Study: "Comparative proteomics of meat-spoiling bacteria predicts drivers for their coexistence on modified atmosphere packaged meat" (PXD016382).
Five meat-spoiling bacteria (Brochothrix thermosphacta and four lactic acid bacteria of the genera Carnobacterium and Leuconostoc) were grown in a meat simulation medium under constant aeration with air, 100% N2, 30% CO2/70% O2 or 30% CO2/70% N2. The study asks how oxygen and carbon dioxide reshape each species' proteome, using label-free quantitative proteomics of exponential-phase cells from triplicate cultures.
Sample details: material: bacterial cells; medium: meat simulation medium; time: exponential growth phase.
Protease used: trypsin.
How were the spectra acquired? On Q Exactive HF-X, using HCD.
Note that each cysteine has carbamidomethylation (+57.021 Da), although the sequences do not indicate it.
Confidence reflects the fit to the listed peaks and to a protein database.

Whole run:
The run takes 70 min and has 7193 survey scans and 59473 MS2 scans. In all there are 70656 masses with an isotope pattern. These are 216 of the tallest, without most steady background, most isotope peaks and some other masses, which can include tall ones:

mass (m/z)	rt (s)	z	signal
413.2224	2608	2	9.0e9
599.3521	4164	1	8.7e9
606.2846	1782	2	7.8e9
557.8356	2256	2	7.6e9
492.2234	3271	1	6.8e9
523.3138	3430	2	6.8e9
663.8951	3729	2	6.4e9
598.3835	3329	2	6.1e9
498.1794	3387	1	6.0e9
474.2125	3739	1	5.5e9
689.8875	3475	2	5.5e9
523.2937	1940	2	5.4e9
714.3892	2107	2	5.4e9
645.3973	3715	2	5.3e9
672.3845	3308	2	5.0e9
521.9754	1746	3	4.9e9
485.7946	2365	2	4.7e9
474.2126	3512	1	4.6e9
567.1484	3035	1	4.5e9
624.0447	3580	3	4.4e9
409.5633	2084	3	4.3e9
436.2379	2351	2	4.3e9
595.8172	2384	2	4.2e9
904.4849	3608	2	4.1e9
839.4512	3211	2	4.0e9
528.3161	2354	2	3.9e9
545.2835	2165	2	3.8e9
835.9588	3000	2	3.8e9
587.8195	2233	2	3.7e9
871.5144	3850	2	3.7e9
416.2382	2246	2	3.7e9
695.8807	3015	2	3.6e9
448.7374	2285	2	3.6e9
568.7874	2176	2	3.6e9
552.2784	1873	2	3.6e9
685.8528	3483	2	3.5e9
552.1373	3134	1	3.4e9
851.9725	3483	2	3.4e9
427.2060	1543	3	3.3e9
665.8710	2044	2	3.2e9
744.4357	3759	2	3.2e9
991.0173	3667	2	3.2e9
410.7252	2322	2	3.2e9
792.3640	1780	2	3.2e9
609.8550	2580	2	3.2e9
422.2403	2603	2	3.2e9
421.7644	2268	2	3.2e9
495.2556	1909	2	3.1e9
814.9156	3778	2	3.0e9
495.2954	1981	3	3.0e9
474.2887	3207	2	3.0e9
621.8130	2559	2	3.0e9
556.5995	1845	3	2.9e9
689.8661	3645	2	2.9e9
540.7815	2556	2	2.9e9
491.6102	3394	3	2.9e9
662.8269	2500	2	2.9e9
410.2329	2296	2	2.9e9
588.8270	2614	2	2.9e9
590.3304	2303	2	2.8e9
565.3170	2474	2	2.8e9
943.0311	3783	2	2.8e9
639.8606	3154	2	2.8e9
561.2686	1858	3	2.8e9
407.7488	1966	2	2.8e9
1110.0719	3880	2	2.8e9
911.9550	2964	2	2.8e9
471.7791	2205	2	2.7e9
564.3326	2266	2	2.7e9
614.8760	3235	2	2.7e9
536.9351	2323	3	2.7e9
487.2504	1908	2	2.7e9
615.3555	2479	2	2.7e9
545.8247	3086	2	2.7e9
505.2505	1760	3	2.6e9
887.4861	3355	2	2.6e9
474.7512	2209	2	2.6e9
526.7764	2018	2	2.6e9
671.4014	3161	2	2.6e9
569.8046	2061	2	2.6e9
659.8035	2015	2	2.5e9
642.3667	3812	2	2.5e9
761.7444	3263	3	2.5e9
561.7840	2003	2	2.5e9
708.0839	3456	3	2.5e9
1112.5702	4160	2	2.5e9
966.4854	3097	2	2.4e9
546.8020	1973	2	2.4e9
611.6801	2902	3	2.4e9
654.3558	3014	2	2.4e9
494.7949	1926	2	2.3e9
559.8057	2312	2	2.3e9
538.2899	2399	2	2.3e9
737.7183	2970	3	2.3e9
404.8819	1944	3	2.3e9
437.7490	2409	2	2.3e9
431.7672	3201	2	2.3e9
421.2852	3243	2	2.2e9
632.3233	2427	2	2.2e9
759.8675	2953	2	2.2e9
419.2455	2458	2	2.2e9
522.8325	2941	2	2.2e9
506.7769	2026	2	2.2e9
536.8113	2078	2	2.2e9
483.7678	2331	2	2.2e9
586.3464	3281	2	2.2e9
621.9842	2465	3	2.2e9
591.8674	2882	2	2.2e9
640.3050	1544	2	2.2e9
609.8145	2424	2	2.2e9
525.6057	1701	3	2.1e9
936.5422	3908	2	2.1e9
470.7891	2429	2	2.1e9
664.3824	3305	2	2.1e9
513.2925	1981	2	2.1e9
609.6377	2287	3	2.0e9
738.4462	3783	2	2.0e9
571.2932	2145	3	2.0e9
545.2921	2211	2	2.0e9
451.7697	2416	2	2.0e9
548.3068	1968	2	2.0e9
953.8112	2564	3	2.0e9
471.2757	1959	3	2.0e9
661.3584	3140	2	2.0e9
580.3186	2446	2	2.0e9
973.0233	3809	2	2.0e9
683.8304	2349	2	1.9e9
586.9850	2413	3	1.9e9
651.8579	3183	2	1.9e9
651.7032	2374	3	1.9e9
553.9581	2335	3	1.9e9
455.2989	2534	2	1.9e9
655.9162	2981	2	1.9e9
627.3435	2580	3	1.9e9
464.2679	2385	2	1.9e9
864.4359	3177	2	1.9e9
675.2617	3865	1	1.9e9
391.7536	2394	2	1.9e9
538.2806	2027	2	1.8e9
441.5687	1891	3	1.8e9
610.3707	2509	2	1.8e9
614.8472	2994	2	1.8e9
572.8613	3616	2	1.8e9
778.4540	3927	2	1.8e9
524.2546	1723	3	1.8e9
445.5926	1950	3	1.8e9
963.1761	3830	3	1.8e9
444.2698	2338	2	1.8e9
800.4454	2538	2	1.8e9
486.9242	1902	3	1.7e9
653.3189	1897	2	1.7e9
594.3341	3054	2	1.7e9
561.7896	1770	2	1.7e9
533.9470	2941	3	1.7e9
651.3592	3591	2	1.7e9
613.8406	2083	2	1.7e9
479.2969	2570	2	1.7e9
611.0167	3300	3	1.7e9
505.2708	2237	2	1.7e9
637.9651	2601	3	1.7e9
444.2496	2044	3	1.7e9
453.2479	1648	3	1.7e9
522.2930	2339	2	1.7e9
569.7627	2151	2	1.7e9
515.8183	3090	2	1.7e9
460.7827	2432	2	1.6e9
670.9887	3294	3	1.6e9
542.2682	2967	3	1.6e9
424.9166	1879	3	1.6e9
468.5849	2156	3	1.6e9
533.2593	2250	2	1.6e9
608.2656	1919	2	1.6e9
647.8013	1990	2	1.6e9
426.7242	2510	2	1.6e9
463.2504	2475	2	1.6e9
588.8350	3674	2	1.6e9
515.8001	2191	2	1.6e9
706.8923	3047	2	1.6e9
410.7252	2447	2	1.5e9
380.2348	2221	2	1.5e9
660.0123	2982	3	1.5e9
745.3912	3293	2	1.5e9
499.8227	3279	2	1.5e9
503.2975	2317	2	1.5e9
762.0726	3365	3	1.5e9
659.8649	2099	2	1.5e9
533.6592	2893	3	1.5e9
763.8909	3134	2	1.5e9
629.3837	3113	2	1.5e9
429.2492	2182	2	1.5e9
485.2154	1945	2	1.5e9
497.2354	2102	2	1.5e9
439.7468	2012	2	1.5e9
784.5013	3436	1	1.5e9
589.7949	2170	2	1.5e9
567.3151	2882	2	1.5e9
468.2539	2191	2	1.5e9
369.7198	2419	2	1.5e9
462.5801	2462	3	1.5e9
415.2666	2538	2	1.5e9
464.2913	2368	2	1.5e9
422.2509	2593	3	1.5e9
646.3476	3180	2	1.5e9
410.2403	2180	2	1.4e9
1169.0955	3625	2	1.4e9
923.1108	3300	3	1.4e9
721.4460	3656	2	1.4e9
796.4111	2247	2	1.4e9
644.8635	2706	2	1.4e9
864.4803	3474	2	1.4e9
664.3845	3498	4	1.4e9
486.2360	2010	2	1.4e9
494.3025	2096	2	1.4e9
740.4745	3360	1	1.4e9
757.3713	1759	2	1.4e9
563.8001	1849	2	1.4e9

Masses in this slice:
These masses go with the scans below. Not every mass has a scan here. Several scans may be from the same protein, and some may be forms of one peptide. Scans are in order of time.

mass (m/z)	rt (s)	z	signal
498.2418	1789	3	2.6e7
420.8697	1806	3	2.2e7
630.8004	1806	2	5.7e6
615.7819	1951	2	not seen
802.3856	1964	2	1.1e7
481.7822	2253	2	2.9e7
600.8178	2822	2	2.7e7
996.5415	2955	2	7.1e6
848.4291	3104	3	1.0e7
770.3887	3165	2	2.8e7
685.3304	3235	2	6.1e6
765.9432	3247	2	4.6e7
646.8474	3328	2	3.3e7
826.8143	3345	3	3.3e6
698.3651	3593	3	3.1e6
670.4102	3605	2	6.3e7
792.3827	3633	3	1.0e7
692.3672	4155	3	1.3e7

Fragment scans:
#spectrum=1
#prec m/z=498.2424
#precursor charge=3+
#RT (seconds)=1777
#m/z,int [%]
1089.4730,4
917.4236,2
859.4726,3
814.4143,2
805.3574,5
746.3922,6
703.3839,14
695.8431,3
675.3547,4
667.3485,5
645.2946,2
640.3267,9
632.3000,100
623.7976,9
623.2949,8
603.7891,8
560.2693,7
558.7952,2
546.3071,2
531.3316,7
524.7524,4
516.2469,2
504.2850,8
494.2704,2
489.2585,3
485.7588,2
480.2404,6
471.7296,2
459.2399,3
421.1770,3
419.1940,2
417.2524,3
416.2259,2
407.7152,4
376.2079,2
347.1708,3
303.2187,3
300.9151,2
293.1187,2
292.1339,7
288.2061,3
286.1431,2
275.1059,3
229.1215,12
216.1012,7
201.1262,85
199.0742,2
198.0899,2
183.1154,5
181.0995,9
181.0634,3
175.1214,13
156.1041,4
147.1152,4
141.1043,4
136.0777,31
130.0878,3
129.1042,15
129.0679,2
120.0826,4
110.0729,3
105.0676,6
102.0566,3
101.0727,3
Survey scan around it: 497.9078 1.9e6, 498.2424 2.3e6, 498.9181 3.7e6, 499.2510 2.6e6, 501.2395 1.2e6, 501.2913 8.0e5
Likeliest peptide: DIGSASRPMTEGDR via the M+1 peak
Certainty: 0.99
Could also be: -
What each peak is: y1 +R at 175.1214 | y3 +GD at 347.1708 | y7 at 805.3574 | y9^2+ +SR at 524.7524 | y10^2+ +A at 560.2693 | y11^2+ +S at 603.7891 | y12^2+ +G at 632.3000 | b2 +DI at 229.1215 | b3 +G at 286.1431 | y12-H2O^2+ at 623.2949 | a2 at 201.1262 | internal GSA-H2O at 198.0899 | internal GSA at 216.1012 | imm E at 102.0566 | y12-H2O^2+ isotope at 623.7976

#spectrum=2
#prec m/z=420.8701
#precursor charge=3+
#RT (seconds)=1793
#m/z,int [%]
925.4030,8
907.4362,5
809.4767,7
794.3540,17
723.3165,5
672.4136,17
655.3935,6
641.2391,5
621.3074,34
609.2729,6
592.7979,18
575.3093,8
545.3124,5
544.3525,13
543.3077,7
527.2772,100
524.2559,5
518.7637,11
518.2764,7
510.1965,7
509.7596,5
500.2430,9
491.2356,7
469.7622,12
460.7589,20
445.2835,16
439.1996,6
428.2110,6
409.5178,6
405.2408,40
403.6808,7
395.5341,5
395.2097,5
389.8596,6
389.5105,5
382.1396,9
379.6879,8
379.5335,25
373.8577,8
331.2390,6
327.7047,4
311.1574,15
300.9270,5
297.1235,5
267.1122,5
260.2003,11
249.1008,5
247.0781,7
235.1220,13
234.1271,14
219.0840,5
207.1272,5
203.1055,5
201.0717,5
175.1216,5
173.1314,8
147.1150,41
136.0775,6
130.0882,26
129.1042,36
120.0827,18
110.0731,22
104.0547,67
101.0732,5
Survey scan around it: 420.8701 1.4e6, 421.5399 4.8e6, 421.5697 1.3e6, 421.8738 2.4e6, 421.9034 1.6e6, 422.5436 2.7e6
Likeliest peptide: NFGSPHPEGYR
Certainty: 0.99
Could also be: -
What each peak is: y1 +R at 175.1216 | y3 +GY at 395.2097 | y4 +E at 524.2559 | y5 +P at 621.3074 | y5^2+ at 311.1574 | y6^2+ +H at 379.6879 | y7^2+ +P at 428.2110 | y9^2+ +GS at 500.2430 | y9-H2O^2+ at 491.2356 | a2 at 234.1271 | imm H at 110.0731 | imm F at 120.0827 | imm Y at 136.0775

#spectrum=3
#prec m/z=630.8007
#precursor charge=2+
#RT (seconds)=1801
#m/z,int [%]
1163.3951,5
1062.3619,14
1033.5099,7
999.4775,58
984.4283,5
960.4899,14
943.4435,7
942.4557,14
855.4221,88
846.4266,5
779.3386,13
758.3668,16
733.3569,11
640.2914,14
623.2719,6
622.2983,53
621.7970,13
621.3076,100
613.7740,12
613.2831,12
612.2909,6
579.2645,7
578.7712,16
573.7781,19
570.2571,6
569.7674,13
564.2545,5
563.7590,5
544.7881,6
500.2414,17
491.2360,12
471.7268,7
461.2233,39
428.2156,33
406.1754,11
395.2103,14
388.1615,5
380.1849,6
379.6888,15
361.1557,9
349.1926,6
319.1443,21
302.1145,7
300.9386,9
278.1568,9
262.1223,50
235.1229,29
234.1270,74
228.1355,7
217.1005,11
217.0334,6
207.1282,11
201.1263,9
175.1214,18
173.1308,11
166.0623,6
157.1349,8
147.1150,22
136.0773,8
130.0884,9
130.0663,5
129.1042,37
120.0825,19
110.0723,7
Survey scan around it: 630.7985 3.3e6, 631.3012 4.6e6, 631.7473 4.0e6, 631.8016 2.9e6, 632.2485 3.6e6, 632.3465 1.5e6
The same neutral mass as scan 2, at another charge and at about the same time. Shared peaks include scan 2's y1, y3, y5, y6^2+, y7^2+ and y9^2+.
Likeliest peptide: NFGSPHPEGYR
Certainty: 0.99
Could also be: -
What each peak is: y1 +R at 175.1214 | y3 +GY at 395.2103 | y5 +PE at 621.3076 | y6 +H at 758.3668 | y6^2+ at 379.6888 | y7 +P at 855.4221 | y7^2+ at 428.2156 | y8 +S at 942.4557 | y8^2+ at 471.7268 | y9 +G at 999.4775 | y9^2+ at 500.2414 | y10^2+ +F at 573.7781 | b2 +NF at 262.1223 | b3 +G at 319.1443 | b4 +S at 406.1754 | b6 +PH at 640.2914 | y9-H2O^2+ at 491.2360 | b3-NH3 at 302.1145 | b6-NH3 at 623.2719 | a2 at 234.1270 | p-H2O^2+ at 621.7970 | internal PH-CO at 207.1282 | internal PH at 235.1229 | internal PHPE at 461.2233 | imm H at 110.0723 | imm F at 120.0825 | imm Y at 136.0773

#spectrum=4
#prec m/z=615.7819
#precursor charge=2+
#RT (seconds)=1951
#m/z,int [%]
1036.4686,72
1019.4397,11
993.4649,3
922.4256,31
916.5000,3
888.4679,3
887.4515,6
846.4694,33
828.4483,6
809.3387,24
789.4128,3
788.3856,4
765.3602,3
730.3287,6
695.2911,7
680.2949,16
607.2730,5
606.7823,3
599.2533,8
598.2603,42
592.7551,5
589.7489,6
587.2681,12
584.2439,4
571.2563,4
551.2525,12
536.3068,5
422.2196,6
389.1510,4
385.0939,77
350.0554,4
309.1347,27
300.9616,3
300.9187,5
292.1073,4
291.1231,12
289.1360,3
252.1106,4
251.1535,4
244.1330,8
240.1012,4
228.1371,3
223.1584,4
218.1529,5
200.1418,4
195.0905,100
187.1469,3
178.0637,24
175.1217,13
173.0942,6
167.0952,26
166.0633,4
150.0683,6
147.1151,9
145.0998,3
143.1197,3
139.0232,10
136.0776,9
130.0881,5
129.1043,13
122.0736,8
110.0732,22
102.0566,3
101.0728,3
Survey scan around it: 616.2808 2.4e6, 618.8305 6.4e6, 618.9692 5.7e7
Likeliest peptide: GHNLEENMMR
Certainty: 0.99
Could also be: -
What each peak is: y1 +R at 175.1217 | y4 +NMM at 551.2525 | y5 +E at 680.2949 | y6 +E at 809.3387 | y7 +L at 922.4256 | y8 +N at 1036.4686 | y9^2+ +H at 587.2681 | b2 +GH at 195.0905 | b3 +N at 309.1347 | b4 +L at 422.2196 | y2-NH3 at 289.1360 | y8-NH3 at 1019.4397 | b3-H2O at 291.1231 | b3-NH3 at 292.1073 | a2 at 167.0952 | internal NL-CO at 200.1418 | internal NL at 228.1371 | internal HN at 252.1106 | imm E at 102.0566 | imm H at 110.0732

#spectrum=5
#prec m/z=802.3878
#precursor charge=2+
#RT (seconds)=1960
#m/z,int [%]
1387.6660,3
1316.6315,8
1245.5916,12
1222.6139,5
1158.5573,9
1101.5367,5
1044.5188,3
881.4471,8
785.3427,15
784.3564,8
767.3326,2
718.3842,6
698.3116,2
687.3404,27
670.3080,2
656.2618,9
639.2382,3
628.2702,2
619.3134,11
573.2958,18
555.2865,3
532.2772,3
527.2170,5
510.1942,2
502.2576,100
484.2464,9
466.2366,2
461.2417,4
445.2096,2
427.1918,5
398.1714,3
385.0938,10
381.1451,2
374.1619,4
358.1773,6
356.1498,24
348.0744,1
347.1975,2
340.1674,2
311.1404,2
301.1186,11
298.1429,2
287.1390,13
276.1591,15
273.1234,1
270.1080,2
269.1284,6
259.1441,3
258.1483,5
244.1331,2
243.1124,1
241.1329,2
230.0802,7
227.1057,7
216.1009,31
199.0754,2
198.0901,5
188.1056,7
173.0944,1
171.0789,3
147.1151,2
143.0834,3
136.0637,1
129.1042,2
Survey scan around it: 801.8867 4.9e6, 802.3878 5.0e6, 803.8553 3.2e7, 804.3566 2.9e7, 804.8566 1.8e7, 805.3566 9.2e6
Likeliest peptide: NTAASGGYYVSANAEK via the M+1 peak
Certainty: 0.99
Could also be: -
What each peak is: y1 +K at 147.1151 | y2 +E at 276.1591 | y3 +A at 347.1975 | y4 +N at 461.2417 | y5 +A at 532.2772 | y6 +S at 619.3134 | y7 +V at 718.3842 | y8 +Y at 881.4471 | y9 +Y at 1044.5188 | y10 +G at 1101.5367 | y11 +G at 1158.5573 | y12 +S at 1245.5916 | y13 +A at 1316.6315 | y14 +A at 1387.6660 | b2 +NT at 216.1009 | b3 +A at 287.1390 | b4 +A at 358.1773 | b5 +S at 445.2096 | y1-H2O at 129.1042 | y2-H2O at 258.1483 | b2-H2O at 198.0901 | b2-NH3 at 199.0754 | b3-H2O at 269.1284 | b4-H2O at 340.1674 | a2 at 188.1056 | a3 at 259.1441 | internal TAA at 244.1331 | internal SAN at 273.1234

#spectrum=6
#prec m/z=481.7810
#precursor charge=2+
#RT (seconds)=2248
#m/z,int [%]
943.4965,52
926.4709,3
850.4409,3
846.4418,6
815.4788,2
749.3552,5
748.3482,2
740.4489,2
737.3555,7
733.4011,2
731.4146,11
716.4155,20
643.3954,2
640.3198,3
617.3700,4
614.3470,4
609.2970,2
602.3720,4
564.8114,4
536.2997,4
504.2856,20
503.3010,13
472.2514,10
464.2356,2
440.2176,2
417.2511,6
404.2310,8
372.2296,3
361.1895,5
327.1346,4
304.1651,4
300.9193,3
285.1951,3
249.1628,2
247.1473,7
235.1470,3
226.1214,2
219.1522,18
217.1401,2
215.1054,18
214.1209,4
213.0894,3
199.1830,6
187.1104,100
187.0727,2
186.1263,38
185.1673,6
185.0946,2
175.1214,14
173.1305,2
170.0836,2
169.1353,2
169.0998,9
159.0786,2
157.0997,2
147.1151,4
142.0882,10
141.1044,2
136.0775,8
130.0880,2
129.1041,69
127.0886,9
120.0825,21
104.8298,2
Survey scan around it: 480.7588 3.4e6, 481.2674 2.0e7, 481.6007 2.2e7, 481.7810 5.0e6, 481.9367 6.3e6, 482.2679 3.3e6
Likeliest peptide: FVNVVATGR
Certainty: 0.99
Could also be: -
What each peak is: y1 +R at 175.1214 | y4 +ATG at 404.2310 | y5 +V at 503.3010 | y6 +V at 602.3720 | y7 +N at 716.4155 | y8 +V at 815.4788 | b2 +FV at 247.1473 | b3 +N at 361.1895 | b7 at 731.4146 | a2 at 219.1522 | imm F at 120.0825

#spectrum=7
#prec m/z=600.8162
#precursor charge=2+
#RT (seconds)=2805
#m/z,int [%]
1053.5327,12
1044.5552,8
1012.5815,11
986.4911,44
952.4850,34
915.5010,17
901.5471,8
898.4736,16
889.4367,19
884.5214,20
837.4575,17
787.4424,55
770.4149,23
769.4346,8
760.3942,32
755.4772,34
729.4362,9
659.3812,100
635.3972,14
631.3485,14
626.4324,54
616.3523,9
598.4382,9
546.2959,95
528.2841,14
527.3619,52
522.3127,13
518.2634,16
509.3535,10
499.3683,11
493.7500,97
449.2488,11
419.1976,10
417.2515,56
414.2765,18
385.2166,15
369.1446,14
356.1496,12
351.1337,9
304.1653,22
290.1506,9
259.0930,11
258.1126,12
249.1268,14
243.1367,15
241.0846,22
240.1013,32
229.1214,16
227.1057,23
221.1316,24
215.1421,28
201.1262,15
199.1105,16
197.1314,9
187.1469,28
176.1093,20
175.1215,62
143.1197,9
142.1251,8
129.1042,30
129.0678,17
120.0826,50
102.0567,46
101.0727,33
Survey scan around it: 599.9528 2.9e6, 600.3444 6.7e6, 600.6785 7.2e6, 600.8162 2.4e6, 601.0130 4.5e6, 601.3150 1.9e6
Likeliest peptide: LTPEELVEDR
Certainty: 0.99
Could also be: -
What each peak is: y1 +R at 175.1215 | y2 +D at 290.1506 | y3 +E at 419.1976 | y4 +V at 518.2634 | y5 +L at 631.3485 | y6 +E at 760.3942 | y7 +E at 889.4367 | y8 +P at 986.4911 | y8^2+ at 493.7500 | b2 +LT at 215.1421 | b2-H2O at 197.1314 | a2 at 187.1469 | internal PEE at 356.1496 | imm E at 102.0567
Apparently also in the isolation window: KATLLVEEQQLELER, 3+, precursor 600.34. Ions: y2 at 304.1653 | b4 at 414.2765 | y3 at 417.2515 | b5 at 527.3619 | y4 at 546.2959 | b6 at 626.4324 | y5 at 659.3812 | b7 at 755.4772 | y6 at 787.4424 | b8 at 884.5214 | y7 at 915.5010 | b9 at 1012.5815

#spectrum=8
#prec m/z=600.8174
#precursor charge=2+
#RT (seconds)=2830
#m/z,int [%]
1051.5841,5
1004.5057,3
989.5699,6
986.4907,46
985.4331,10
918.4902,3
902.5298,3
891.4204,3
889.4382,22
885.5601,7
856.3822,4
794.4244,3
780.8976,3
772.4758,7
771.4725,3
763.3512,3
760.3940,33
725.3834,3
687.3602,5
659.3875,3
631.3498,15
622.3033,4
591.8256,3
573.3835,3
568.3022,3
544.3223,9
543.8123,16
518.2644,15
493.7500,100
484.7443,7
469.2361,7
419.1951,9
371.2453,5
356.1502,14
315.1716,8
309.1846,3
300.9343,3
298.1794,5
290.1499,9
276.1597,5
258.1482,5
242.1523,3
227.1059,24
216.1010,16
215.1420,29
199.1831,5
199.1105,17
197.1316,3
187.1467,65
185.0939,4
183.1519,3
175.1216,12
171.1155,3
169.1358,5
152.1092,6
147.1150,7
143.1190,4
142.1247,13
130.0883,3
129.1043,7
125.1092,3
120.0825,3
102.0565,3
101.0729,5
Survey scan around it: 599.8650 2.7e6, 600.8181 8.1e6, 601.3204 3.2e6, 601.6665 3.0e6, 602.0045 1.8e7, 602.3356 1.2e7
Same precursor as scan 7 and at about the same time. The peaks in common include that scan's y2, y3, y4, y5, y6, y7, y8 and y8^2+.
Likeliest peptide: LTPEELVEDR
Certainty: 0.99
Could also be: -
What each peak is: y1 +R at 175.1216 | y2 +D at 290.1499 | y3 +E at 419.1951 | y4 +V at 518.2644 | y5 +L at 631.3498 | y6 +E at 760.3940 | y7 +E at 889.4382 | y8 +P at 986.4907 | y8^2+ at 493.7500 | b2 +LT at 215.1420 | y8-H2O^2+ at 484.7443 | b2-H2O at 197.1316 | a2 at 187.1467 | internal TP-CO at 171.1155 | internal TP at 199.1105 | internal PE at 227.1059 | internal PEE at 356.1502 | internal PEEL at 469.2361 | internal PEELV at 568.3022 | imm E at 102.0565

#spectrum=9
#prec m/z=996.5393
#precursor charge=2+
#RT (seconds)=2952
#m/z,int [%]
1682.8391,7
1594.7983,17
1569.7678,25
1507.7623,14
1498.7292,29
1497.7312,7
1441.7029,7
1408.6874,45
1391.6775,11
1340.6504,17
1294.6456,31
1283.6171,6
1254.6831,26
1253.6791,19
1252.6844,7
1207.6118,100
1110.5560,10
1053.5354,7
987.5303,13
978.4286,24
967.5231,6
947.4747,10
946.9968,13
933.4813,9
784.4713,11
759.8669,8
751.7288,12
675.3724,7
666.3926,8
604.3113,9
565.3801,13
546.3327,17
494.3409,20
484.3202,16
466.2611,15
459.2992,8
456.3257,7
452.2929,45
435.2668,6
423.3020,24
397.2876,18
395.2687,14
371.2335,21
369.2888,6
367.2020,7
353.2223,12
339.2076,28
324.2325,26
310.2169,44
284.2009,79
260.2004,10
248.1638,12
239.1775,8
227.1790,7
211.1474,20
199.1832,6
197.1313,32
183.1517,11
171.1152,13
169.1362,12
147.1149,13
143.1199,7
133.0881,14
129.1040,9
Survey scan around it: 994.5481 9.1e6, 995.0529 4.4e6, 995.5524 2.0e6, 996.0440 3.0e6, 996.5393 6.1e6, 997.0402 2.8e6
Likeliest peptide: GIILSVNSPGGGTYESAQIK via the M+1 peak
Certainty: 0.99
Could also be: -
What each peak is: y1 +K at 147.1149 | y2 +I at 260.2004 | y4 +AQ at 459.2992 | y5 +S at 546.3327 | y6 +E at 675.3724 | y10 at 1053.5354 | y11 +G at 1110.5560 | y12 +P at 1207.6118 | y12^2+ at 604.3113 | y13 +S at 1294.6456 | y14 +N at 1408.6874 | y15 +V at 1507.7623 | y16 +S at 1594.7983 | y19^2+ +IIL at 967.5231 | b2 +GI at 171.1152 | b3 +I at 284.2009 | b4 +L at 397.2876 | b5 +S at 484.3202 | b8 +VNS at 784.4713 | y1-H2O at 129.1040 | y3-NH3 at 371.2335 | b6-H2O at 565.3801 | a2 at 143.1199 | a4 at 369.2888 | a5 at 456.3257 | p-NH3^2+ at 987.5303 | internal II-CO at 199.1832 | internal II at 227.1790

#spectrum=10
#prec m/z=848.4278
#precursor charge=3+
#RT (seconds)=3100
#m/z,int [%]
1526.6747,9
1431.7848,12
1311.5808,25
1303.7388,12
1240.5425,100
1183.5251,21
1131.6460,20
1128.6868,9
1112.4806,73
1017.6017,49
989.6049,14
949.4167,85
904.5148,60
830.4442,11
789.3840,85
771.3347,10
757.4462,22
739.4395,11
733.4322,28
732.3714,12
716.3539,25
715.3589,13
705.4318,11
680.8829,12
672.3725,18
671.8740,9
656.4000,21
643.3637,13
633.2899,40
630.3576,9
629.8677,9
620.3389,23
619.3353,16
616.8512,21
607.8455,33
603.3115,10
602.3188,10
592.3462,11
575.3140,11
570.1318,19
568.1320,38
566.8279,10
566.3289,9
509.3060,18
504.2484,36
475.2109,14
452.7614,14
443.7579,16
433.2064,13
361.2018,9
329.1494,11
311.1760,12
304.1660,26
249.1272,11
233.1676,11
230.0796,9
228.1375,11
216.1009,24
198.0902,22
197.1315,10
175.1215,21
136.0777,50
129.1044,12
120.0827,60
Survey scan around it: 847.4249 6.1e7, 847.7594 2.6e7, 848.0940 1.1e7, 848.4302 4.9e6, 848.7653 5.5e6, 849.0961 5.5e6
Likeliest peptide: FGRPVVTFINTAGAYCGVEAEER
Certainty: 0.99
Could also be: -
What each peak is: y1 +R at 175.1215 | y2 +E at 304.1660 | y3 +E at 433.2064 | y4 +A at 504.2484 | y5 +E at 633.2899 | y7 +GV at 789.3840 | y8 +C at 949.4167 | y8^2+ at 475.2109 | y9 +Y at 1112.4806 | y10 +A at 1183.5251 | y11 +G at 1240.5425 | y12 +A at 1311.5808 | y14 +NT at 1526.6747 | b3 +FGR at 361.2018 | b6 +PVV at 656.4000 | b7 +T at 757.4462 | b8 +F at 904.5148 | b8^2+ at 452.7614 | b9 +I at 1017.6017 | b9^2+ at 509.3060 | b10 +N at 1131.6460 | b10^2+ at 566.3289 | b11^2+ +T at 616.8512 | b12 +A at 1303.7388 | b13^2+ +G at 680.8829 | b14 +A at 1431.7848 | b7-H2O at 739.4395 | b8-H2O^2+ at 443.7579 | b11-H2O^2+ at 607.8455 | b12-H2O^2+ at 643.3637 | b13-H2O^2+ at 671.8740 | b13-NH3^2+ at 672.3725 | a9 at 989.6049 | internal PV at 197.1315 | internal NT-H2O at 198.0902 | internal NT at 216.1009 | internal IN at 228.1375 | internal TF at 249.1272 | imm F at 120.0827 | imm Y at 136.0777 | b10^2+ isotope at 566.8279

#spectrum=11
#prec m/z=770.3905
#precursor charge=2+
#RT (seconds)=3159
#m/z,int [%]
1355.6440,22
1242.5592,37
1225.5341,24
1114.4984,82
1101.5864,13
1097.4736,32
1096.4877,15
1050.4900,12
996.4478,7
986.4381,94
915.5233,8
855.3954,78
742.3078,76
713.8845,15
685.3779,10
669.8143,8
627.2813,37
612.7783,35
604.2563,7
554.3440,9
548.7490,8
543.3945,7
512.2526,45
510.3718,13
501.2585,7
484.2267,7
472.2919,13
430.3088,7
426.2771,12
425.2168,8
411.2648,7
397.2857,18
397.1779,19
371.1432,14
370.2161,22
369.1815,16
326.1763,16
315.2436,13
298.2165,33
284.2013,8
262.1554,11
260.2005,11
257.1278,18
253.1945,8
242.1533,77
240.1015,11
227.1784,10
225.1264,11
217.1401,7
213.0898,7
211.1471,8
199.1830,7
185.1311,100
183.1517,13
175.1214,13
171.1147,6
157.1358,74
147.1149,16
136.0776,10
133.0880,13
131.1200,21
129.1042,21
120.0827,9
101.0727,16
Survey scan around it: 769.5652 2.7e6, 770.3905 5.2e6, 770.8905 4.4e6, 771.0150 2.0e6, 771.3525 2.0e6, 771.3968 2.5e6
Likeliest peptide: AILQQMIDDSYSR
Certainty: 0.99
Could also be: -
What each peak is: y1 +R at 175.1214 | y2 +S at 262.1554 | y3 +Y at 425.2168 | y4 +S at 512.2526 | y5 +D at 627.2813 | y6 +D at 742.3078 | y7 +I at 855.3954 | y8 +M at 986.4381 | y9 +Q at 1114.4984 | y10 +Q at 1242.5592 | y11 +L at 1355.6440 | b2 +AI at 185.1311 | b3 +L at 298.2165 | b4 +Q at 426.2771 | b6 +QM at 685.3779 | y9-H2O at 1096.4877 | y9-NH3 at 1097.4736 | y9-H2O^2+ at 548.7490 | y10-NH3 at 1225.5341 | y10-H2O^2+ at 612.7783 | y11-NH3^2+ at 669.8143 | a2 at 157.1358 | internal IL-CO at 199.1830 | internal IL at 227.1784 | internal LQ at 242.1533 | internal QQ at 257.1278 | internal LQQ at 370.2161 | internal LQQM at 501.2585 | imm Q at 101.0727 | imm Y at 136.0776

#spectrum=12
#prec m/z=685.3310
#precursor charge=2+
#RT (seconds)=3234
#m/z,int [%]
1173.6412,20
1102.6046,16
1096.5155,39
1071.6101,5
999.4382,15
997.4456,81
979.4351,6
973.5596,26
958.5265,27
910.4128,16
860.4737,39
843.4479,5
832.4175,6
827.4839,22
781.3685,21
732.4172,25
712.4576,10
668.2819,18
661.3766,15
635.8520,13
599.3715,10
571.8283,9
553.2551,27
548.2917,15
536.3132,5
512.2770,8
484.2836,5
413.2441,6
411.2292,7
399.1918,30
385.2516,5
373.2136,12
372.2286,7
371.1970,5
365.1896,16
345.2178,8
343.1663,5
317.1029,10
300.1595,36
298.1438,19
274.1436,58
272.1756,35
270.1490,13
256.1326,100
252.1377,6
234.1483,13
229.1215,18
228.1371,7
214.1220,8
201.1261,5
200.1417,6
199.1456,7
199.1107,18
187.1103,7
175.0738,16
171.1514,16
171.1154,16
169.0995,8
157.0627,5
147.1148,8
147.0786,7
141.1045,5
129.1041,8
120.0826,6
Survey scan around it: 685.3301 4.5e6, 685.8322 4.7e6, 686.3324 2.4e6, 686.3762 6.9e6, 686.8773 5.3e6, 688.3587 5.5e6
Likeliest peptide: SSVVSELDGMMSK
Certainty: 0.99
Could also be: -
What each peak is: y1 +K at 147.1148 | y2 +S at 234.1483 | y3 +M at 365.1896 | y5 +GM at 553.2551 | y6 +D at 668.2819 | y7 +L at 781.3685 | y8 +E at 910.4128 | y9 +S at 997.4456 | y10 +V at 1096.5155 | b2 +SS at 175.0738 | b3 +V at 274.1436 | b4 +V at 373.2136 | y1-H2O at 129.1041 | y9-H2O at 979.4351 | b2-H2O at 157.0627 | b3-H2O at 256.1326 | a2 at 147.0786 | a4 at 345.2178 | internal SV-H2O at 169.0995 | internal VV-CO at 171.1514 | internal SV at 187.1103 | internal VV at 199.1456 | internal LD-CO at 201.1261 | internal LD at 229.1215

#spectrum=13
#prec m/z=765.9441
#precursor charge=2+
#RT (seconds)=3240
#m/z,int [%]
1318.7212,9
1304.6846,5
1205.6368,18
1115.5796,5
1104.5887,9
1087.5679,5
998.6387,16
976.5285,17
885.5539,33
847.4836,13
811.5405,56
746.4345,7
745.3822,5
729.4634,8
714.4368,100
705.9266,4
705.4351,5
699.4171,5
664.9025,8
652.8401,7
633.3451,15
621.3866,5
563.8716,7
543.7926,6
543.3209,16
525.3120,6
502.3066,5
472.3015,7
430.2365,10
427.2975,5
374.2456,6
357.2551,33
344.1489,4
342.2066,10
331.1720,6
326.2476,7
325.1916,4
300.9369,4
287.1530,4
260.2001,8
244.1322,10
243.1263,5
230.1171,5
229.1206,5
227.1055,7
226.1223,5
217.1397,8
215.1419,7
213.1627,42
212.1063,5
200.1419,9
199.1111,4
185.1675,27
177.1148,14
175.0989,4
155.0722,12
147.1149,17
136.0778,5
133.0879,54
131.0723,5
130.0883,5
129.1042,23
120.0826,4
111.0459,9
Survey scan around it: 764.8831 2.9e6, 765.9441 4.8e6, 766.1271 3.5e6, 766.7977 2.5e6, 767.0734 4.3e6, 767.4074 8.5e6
Likeliest peptide: VLLTQETIMQNLK
Certainty: 0.99
Could also be: -
What each peak is: y1 +K at 147.1149 | y2 +L at 260.2001 | y3 +N at 374.2456 | y4 +Q at 502.3066 | y5 +M at 633.3451 | y6 +I at 746.4345 | y7 +T at 847.4836 | y8 +E at 976.5285 | y9 +Q at 1104.5887 | y10 +T at 1205.6368 | y11 +L at 1318.7212 | b2 +VL at 213.1627 | b3 +L at 326.2476 | b4 +T at 427.2975 | y1-H2O at 129.1042 | y1-NH3 at 130.0883 | y9-NH3 at 1087.5679 | y9-H2O^2+ at 543.7926 | a2 at 185.1675

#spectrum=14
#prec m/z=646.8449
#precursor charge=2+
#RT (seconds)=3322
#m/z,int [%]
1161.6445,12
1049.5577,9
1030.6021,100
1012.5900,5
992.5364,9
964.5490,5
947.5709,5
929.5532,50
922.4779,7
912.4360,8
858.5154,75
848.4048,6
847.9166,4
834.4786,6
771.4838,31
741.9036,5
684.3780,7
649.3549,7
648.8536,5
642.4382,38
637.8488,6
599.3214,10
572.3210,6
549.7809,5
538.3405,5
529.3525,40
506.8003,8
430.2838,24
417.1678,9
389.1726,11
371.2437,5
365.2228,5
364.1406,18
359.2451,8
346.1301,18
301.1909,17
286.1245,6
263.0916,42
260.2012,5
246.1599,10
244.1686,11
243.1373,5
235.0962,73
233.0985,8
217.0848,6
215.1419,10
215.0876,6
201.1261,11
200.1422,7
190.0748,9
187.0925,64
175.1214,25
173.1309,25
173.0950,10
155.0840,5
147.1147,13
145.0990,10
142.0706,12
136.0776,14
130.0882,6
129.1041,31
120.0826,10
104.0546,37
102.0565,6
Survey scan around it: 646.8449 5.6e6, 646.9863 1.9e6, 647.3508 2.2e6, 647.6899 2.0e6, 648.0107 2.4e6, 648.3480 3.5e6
Likeliest peptide: MMTASEIVALAR
Certainty: 0.99
Could also be: -
What each peak is: y1 +R at 175.1214 | y2 +A at 246.1599 | y3 +L at 359.2451 | y4 +A at 430.2838 | y5 +V at 529.3525 | y6 +I at 642.4382 | y7 +E at 771.4838 | y8 +S at 858.5154 | y9 +A at 929.5532 | y10 +T at 1030.6021 | y11 +M at 1161.6445 | b2 +MM at 263.0916 | b3 +T at 364.1406 | y10-H2O at 1012.5900 | y10-H2O^2+ at 506.8003 | y11-H2O^2+ at 572.3210 | b3-H2O at 346.1301 | b4-H2O at 417.1678 | a2 at 235.0962 | internal TA-CO at 145.0990 | internal TA-H2O at 155.0840 | internal TA at 173.0950 | internal MT-H2O at 215.0876 | internal EI-CO at 215.1419 | internal SE at 217.0848 | internal MT at 233.0985 | internal EI at 243.1373 | internal TASE at 389.1726 | imm E at 102.0565 | imm M at 104.0546

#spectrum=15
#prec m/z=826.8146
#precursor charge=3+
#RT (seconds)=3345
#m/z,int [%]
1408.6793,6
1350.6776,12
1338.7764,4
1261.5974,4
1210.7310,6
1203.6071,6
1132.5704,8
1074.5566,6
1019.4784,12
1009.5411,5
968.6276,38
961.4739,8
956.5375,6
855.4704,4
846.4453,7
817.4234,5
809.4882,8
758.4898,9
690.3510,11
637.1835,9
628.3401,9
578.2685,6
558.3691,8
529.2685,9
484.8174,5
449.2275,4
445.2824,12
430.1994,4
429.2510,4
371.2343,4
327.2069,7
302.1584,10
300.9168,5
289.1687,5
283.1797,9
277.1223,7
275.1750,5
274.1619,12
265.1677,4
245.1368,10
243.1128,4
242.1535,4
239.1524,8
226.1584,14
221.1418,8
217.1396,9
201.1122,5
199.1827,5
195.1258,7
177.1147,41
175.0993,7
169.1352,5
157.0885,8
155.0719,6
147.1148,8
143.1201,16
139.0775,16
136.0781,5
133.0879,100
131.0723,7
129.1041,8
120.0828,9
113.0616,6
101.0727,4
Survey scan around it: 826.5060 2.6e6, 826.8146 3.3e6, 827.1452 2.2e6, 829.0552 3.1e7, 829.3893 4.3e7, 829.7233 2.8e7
Likeliest peptide: DDKAVVGGIATLQNQPITVIGIQK
Certainty: 0.99
Could also be: -
What each peak is: y1 +K at 147.1148 | y2 +Q at 275.1750 | y4 +GI at 445.2824 | y5 +I at 558.3691 | y7 +TV at 758.4898 | y9 +PI at 968.6276 | y9^2+ at 484.8174 | y11 +NQ at 1210.7310 | b4 at 430.1994 | b5 +V at 529.2685 | b6 +V at 628.3401 | b9 +GGI at 855.4704 | y1-H2O at 129.1041 | y3-NH3 at 371.2343 | b11-H2O at 1009.5411 | internal GIA at 242.1535 | internal AVVG at 327.2069 | imm Q at 101.0727

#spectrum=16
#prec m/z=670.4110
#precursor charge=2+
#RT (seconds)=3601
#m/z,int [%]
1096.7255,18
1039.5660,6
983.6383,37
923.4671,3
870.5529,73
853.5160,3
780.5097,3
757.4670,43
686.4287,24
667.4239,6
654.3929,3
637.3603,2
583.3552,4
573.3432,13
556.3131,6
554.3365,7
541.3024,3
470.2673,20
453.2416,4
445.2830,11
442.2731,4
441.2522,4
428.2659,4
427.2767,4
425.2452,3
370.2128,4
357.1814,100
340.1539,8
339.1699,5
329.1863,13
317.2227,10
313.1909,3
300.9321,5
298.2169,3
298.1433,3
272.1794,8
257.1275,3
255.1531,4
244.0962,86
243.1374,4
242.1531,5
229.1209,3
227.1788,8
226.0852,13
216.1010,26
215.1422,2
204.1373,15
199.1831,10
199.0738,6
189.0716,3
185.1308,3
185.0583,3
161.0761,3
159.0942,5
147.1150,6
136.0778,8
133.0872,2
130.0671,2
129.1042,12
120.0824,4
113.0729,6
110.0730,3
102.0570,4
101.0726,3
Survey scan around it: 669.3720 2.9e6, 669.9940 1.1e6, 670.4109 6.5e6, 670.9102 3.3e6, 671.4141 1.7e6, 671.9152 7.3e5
Likeliest peptide: NELILALQQLGK
Certainty: 0.99
Could also be: -
What each peak is: y1 +K at 147.1150 | y2 +G at 204.1373 | y3 +L at 317.2227 | y4 +Q at 445.2830 | y5 +Q at 573.3432 | y6 +L at 686.4287 | y7 +A at 757.4670 | y8 +L at 870.5529 | y9 +I at 983.6383 | y10 +L at 1096.7255 | b2 +NE at 244.0962 | b3 +L at 357.1814 | b4 +I at 470.2673 | b5 +L at 583.3552 | b6 +A at 654.3929 | y1-H2O at 129.1042 | y5-NH3 at 556.3131 | b2-H2O at 226.0852 | b3-H2O at 339.1699 | b3-NH3 at 340.1539 | b4-NH3 at 453.2416 | b6-NH3 at 637.3603 | a2 at 216.1010 | a3 at 329.1863 | a4 at 442.2731 | internal LA at 185.1308 | internal LI-CO at 199.1831 | internal EL-CO at 215.1422 | internal LI at 227.1788 | internal LQ at 242.1531 | internal EL at 243.1374 | internal QQ at 257.1275 | internal ILA at 298.2169 | internal ALQ at 313.1909 | internal LQQ at 370.2128 | internal ALQQ at 441.2522 | imm Q at 101.0726 | imm E at 102.0570

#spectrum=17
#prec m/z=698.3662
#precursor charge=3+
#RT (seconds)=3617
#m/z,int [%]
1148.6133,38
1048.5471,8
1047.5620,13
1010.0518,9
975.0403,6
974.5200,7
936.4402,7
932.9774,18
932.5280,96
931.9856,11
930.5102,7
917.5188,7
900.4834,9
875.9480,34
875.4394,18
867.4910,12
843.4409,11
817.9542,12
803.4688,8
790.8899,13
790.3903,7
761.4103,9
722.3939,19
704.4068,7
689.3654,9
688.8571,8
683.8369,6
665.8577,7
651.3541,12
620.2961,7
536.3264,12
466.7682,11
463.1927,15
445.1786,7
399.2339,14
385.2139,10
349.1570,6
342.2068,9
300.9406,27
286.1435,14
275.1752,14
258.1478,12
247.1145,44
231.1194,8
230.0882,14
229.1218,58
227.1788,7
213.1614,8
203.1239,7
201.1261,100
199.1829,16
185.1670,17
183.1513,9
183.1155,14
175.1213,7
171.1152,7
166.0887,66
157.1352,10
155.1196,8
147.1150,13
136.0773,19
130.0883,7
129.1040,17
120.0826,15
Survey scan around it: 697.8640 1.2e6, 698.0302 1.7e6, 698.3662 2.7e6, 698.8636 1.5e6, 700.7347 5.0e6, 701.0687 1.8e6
Likeliest peptide: DLLGLDVIDKM[+15.9949]IEETDQK via the M+2 peak
Certainty: 0.90
Could also be: -
What each peak is: y1 +K at 147.1150 | y2 +Q at 275.1752 | y5 +ETD at 620.2961 | y13^2+ at 790.3903 | y15^2+ +GL at 875.4394 | y16^2+ +L at 931.9856 | b2 +DL at 229.1218 | b3 +L at 342.2068 | y1-H2O at 129.1040 | y1-NH3 at 130.0883 | y2-NH3 at 258.1478 | y15-CH4SO^2+ at 843.4409 | a2 at 201.1261 | internal GLD at 286.1435 | internal GLDV at 385.2139 | y13^2+ isotope at 790.8899 | y15^2+ isotope at 875.9480

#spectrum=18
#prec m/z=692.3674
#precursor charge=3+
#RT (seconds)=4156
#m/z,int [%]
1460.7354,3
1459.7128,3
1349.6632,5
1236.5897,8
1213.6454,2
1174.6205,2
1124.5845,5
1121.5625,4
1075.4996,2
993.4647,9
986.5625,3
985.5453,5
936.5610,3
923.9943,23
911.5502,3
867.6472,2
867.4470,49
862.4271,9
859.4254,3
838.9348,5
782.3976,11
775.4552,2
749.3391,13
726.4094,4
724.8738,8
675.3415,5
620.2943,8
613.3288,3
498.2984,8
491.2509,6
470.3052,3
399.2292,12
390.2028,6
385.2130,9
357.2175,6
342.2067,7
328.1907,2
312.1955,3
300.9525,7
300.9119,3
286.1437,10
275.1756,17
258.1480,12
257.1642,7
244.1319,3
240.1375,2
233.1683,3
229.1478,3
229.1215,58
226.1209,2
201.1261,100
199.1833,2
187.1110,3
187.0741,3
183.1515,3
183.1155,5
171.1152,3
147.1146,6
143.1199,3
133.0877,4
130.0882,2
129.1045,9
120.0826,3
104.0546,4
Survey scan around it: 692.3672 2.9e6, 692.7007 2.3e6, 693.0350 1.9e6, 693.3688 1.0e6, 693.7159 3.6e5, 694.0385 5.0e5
Likeliest peptide: DLLGLDVIDKMIEETDQK
Certainty: 0.99
Could also be: -
What each peak is: y1 +K at 147.1146 | y2 +Q at 275.1756 | y3 +D at 390.2028 | y4 +T at 491.2509 | y5 +E at 620.2943 | y6 +E at 749.3391 | y7 +I at 862.4271 | y8 +M at 993.4647 | y9 +K at 1121.5625 | y10 +D at 1236.5897 | y11 +I at 1349.6632 | y11^2+ at 675.3415 | y12^2+ +V at 724.8738 | y13^2+ +D at 782.3976 | y14^2+ +L at 838.9348 | y15^2+ +G at 867.4470 | y16^2+ +L at 923.9943 | b2 +DL at 229.1215 | b3 +L at 342.2067 | b4 +G at 399.2292 | b7 +LDV at 726.4094 | y1-H2O at 129.1045 | y1-NH3 at 130.0882 | y2-H2O at 257.1642 | y2-NH3 at 258.1480 | a2 at 201.1261 | internal LG-CO at 143.1199 | internal LG at 171.1152 | internal DK at 244.1319 | internal GLD at 286.1437 | internal LDV at 328.1907 | internal IDK at 357.2175 | internal GLDV at 385.2130 | imm M at 104.0546

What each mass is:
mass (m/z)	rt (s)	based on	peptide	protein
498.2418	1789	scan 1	DIGSASRPMTEGDR via the M+1 peak	sppA
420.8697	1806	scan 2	NFGSPHPEGYR	acetyl-CoA carboxytransferase (A0A5F0MU19)
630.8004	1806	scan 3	NFGSPHPEGYR	acetyl-CoA carboxytransferase (A0A5F0MU19)
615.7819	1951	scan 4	GHNLEENMMR	acetyl-CoA carboxytransferase (A0A5F0MU19)
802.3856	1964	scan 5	NTAASGGYYVSANAEK via the M+1 peak	sppA
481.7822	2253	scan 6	FVNVVATGR	sppA
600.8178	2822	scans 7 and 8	LTPEELVEDR	acetyl-CoA carboxytransferase (A0A5F0MU19)
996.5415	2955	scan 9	GIILSVNSPGGGTYESAQIK via the M+1 peak	sppA
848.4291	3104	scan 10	FGRPVVTFINTAGAYCGVEAEER	acetyl-CoA carboxytransferase (A0A5F0MU19)
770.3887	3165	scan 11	AILQQMIDDSYSR	sppA
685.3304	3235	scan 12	SSVVSELDGMMSK	sppA
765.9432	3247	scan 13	VLLTQETIMQNLK	acetyl-CoA carboxytransferase (A0A5F0MU19)
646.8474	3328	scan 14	MMTASEIVALAR	acetyl-CoA carboxytransferase (A0A5F0MU19)
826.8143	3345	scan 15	DDKAVVGGIATLQNQPITVIGIQK	acetyl-CoA carboxytransferase (A0A5F0MU19)
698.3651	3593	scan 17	DLLGLDVIDKM[+15.9949]IEETDQK via the M+2 peak	acetyl-CoA carboxytransferase (A0A5F0MU19)
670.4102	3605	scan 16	NELILALQQLGK	acetyl-CoA carboxytransferase (A0A5F0MU19)
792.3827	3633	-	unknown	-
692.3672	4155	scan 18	DLLGLDVIDKMIEETDQK	acetyl-CoA carboxytransferase (A0A5F0MU19)

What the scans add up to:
- Scans 1, 5, 6, 9, 11 and 12: 6 peptides of Signal peptide peptidase SppA (sppA, A0A2R7ZZX1). These scans cover residues 109-128, 148-163, 205-240 and 317-329 of its 345 residues.
- Scans 2, 3, 4, 7, 8, 10, 13, 14, 15, 16, 17 and 18: 9 peptides of acetyl-CoA carboxytransferase (CKN69_07785, A0A5F0MU19). These scans cover residues 1-12, 41-85, 97-119 and 201-253 of its 260 residues.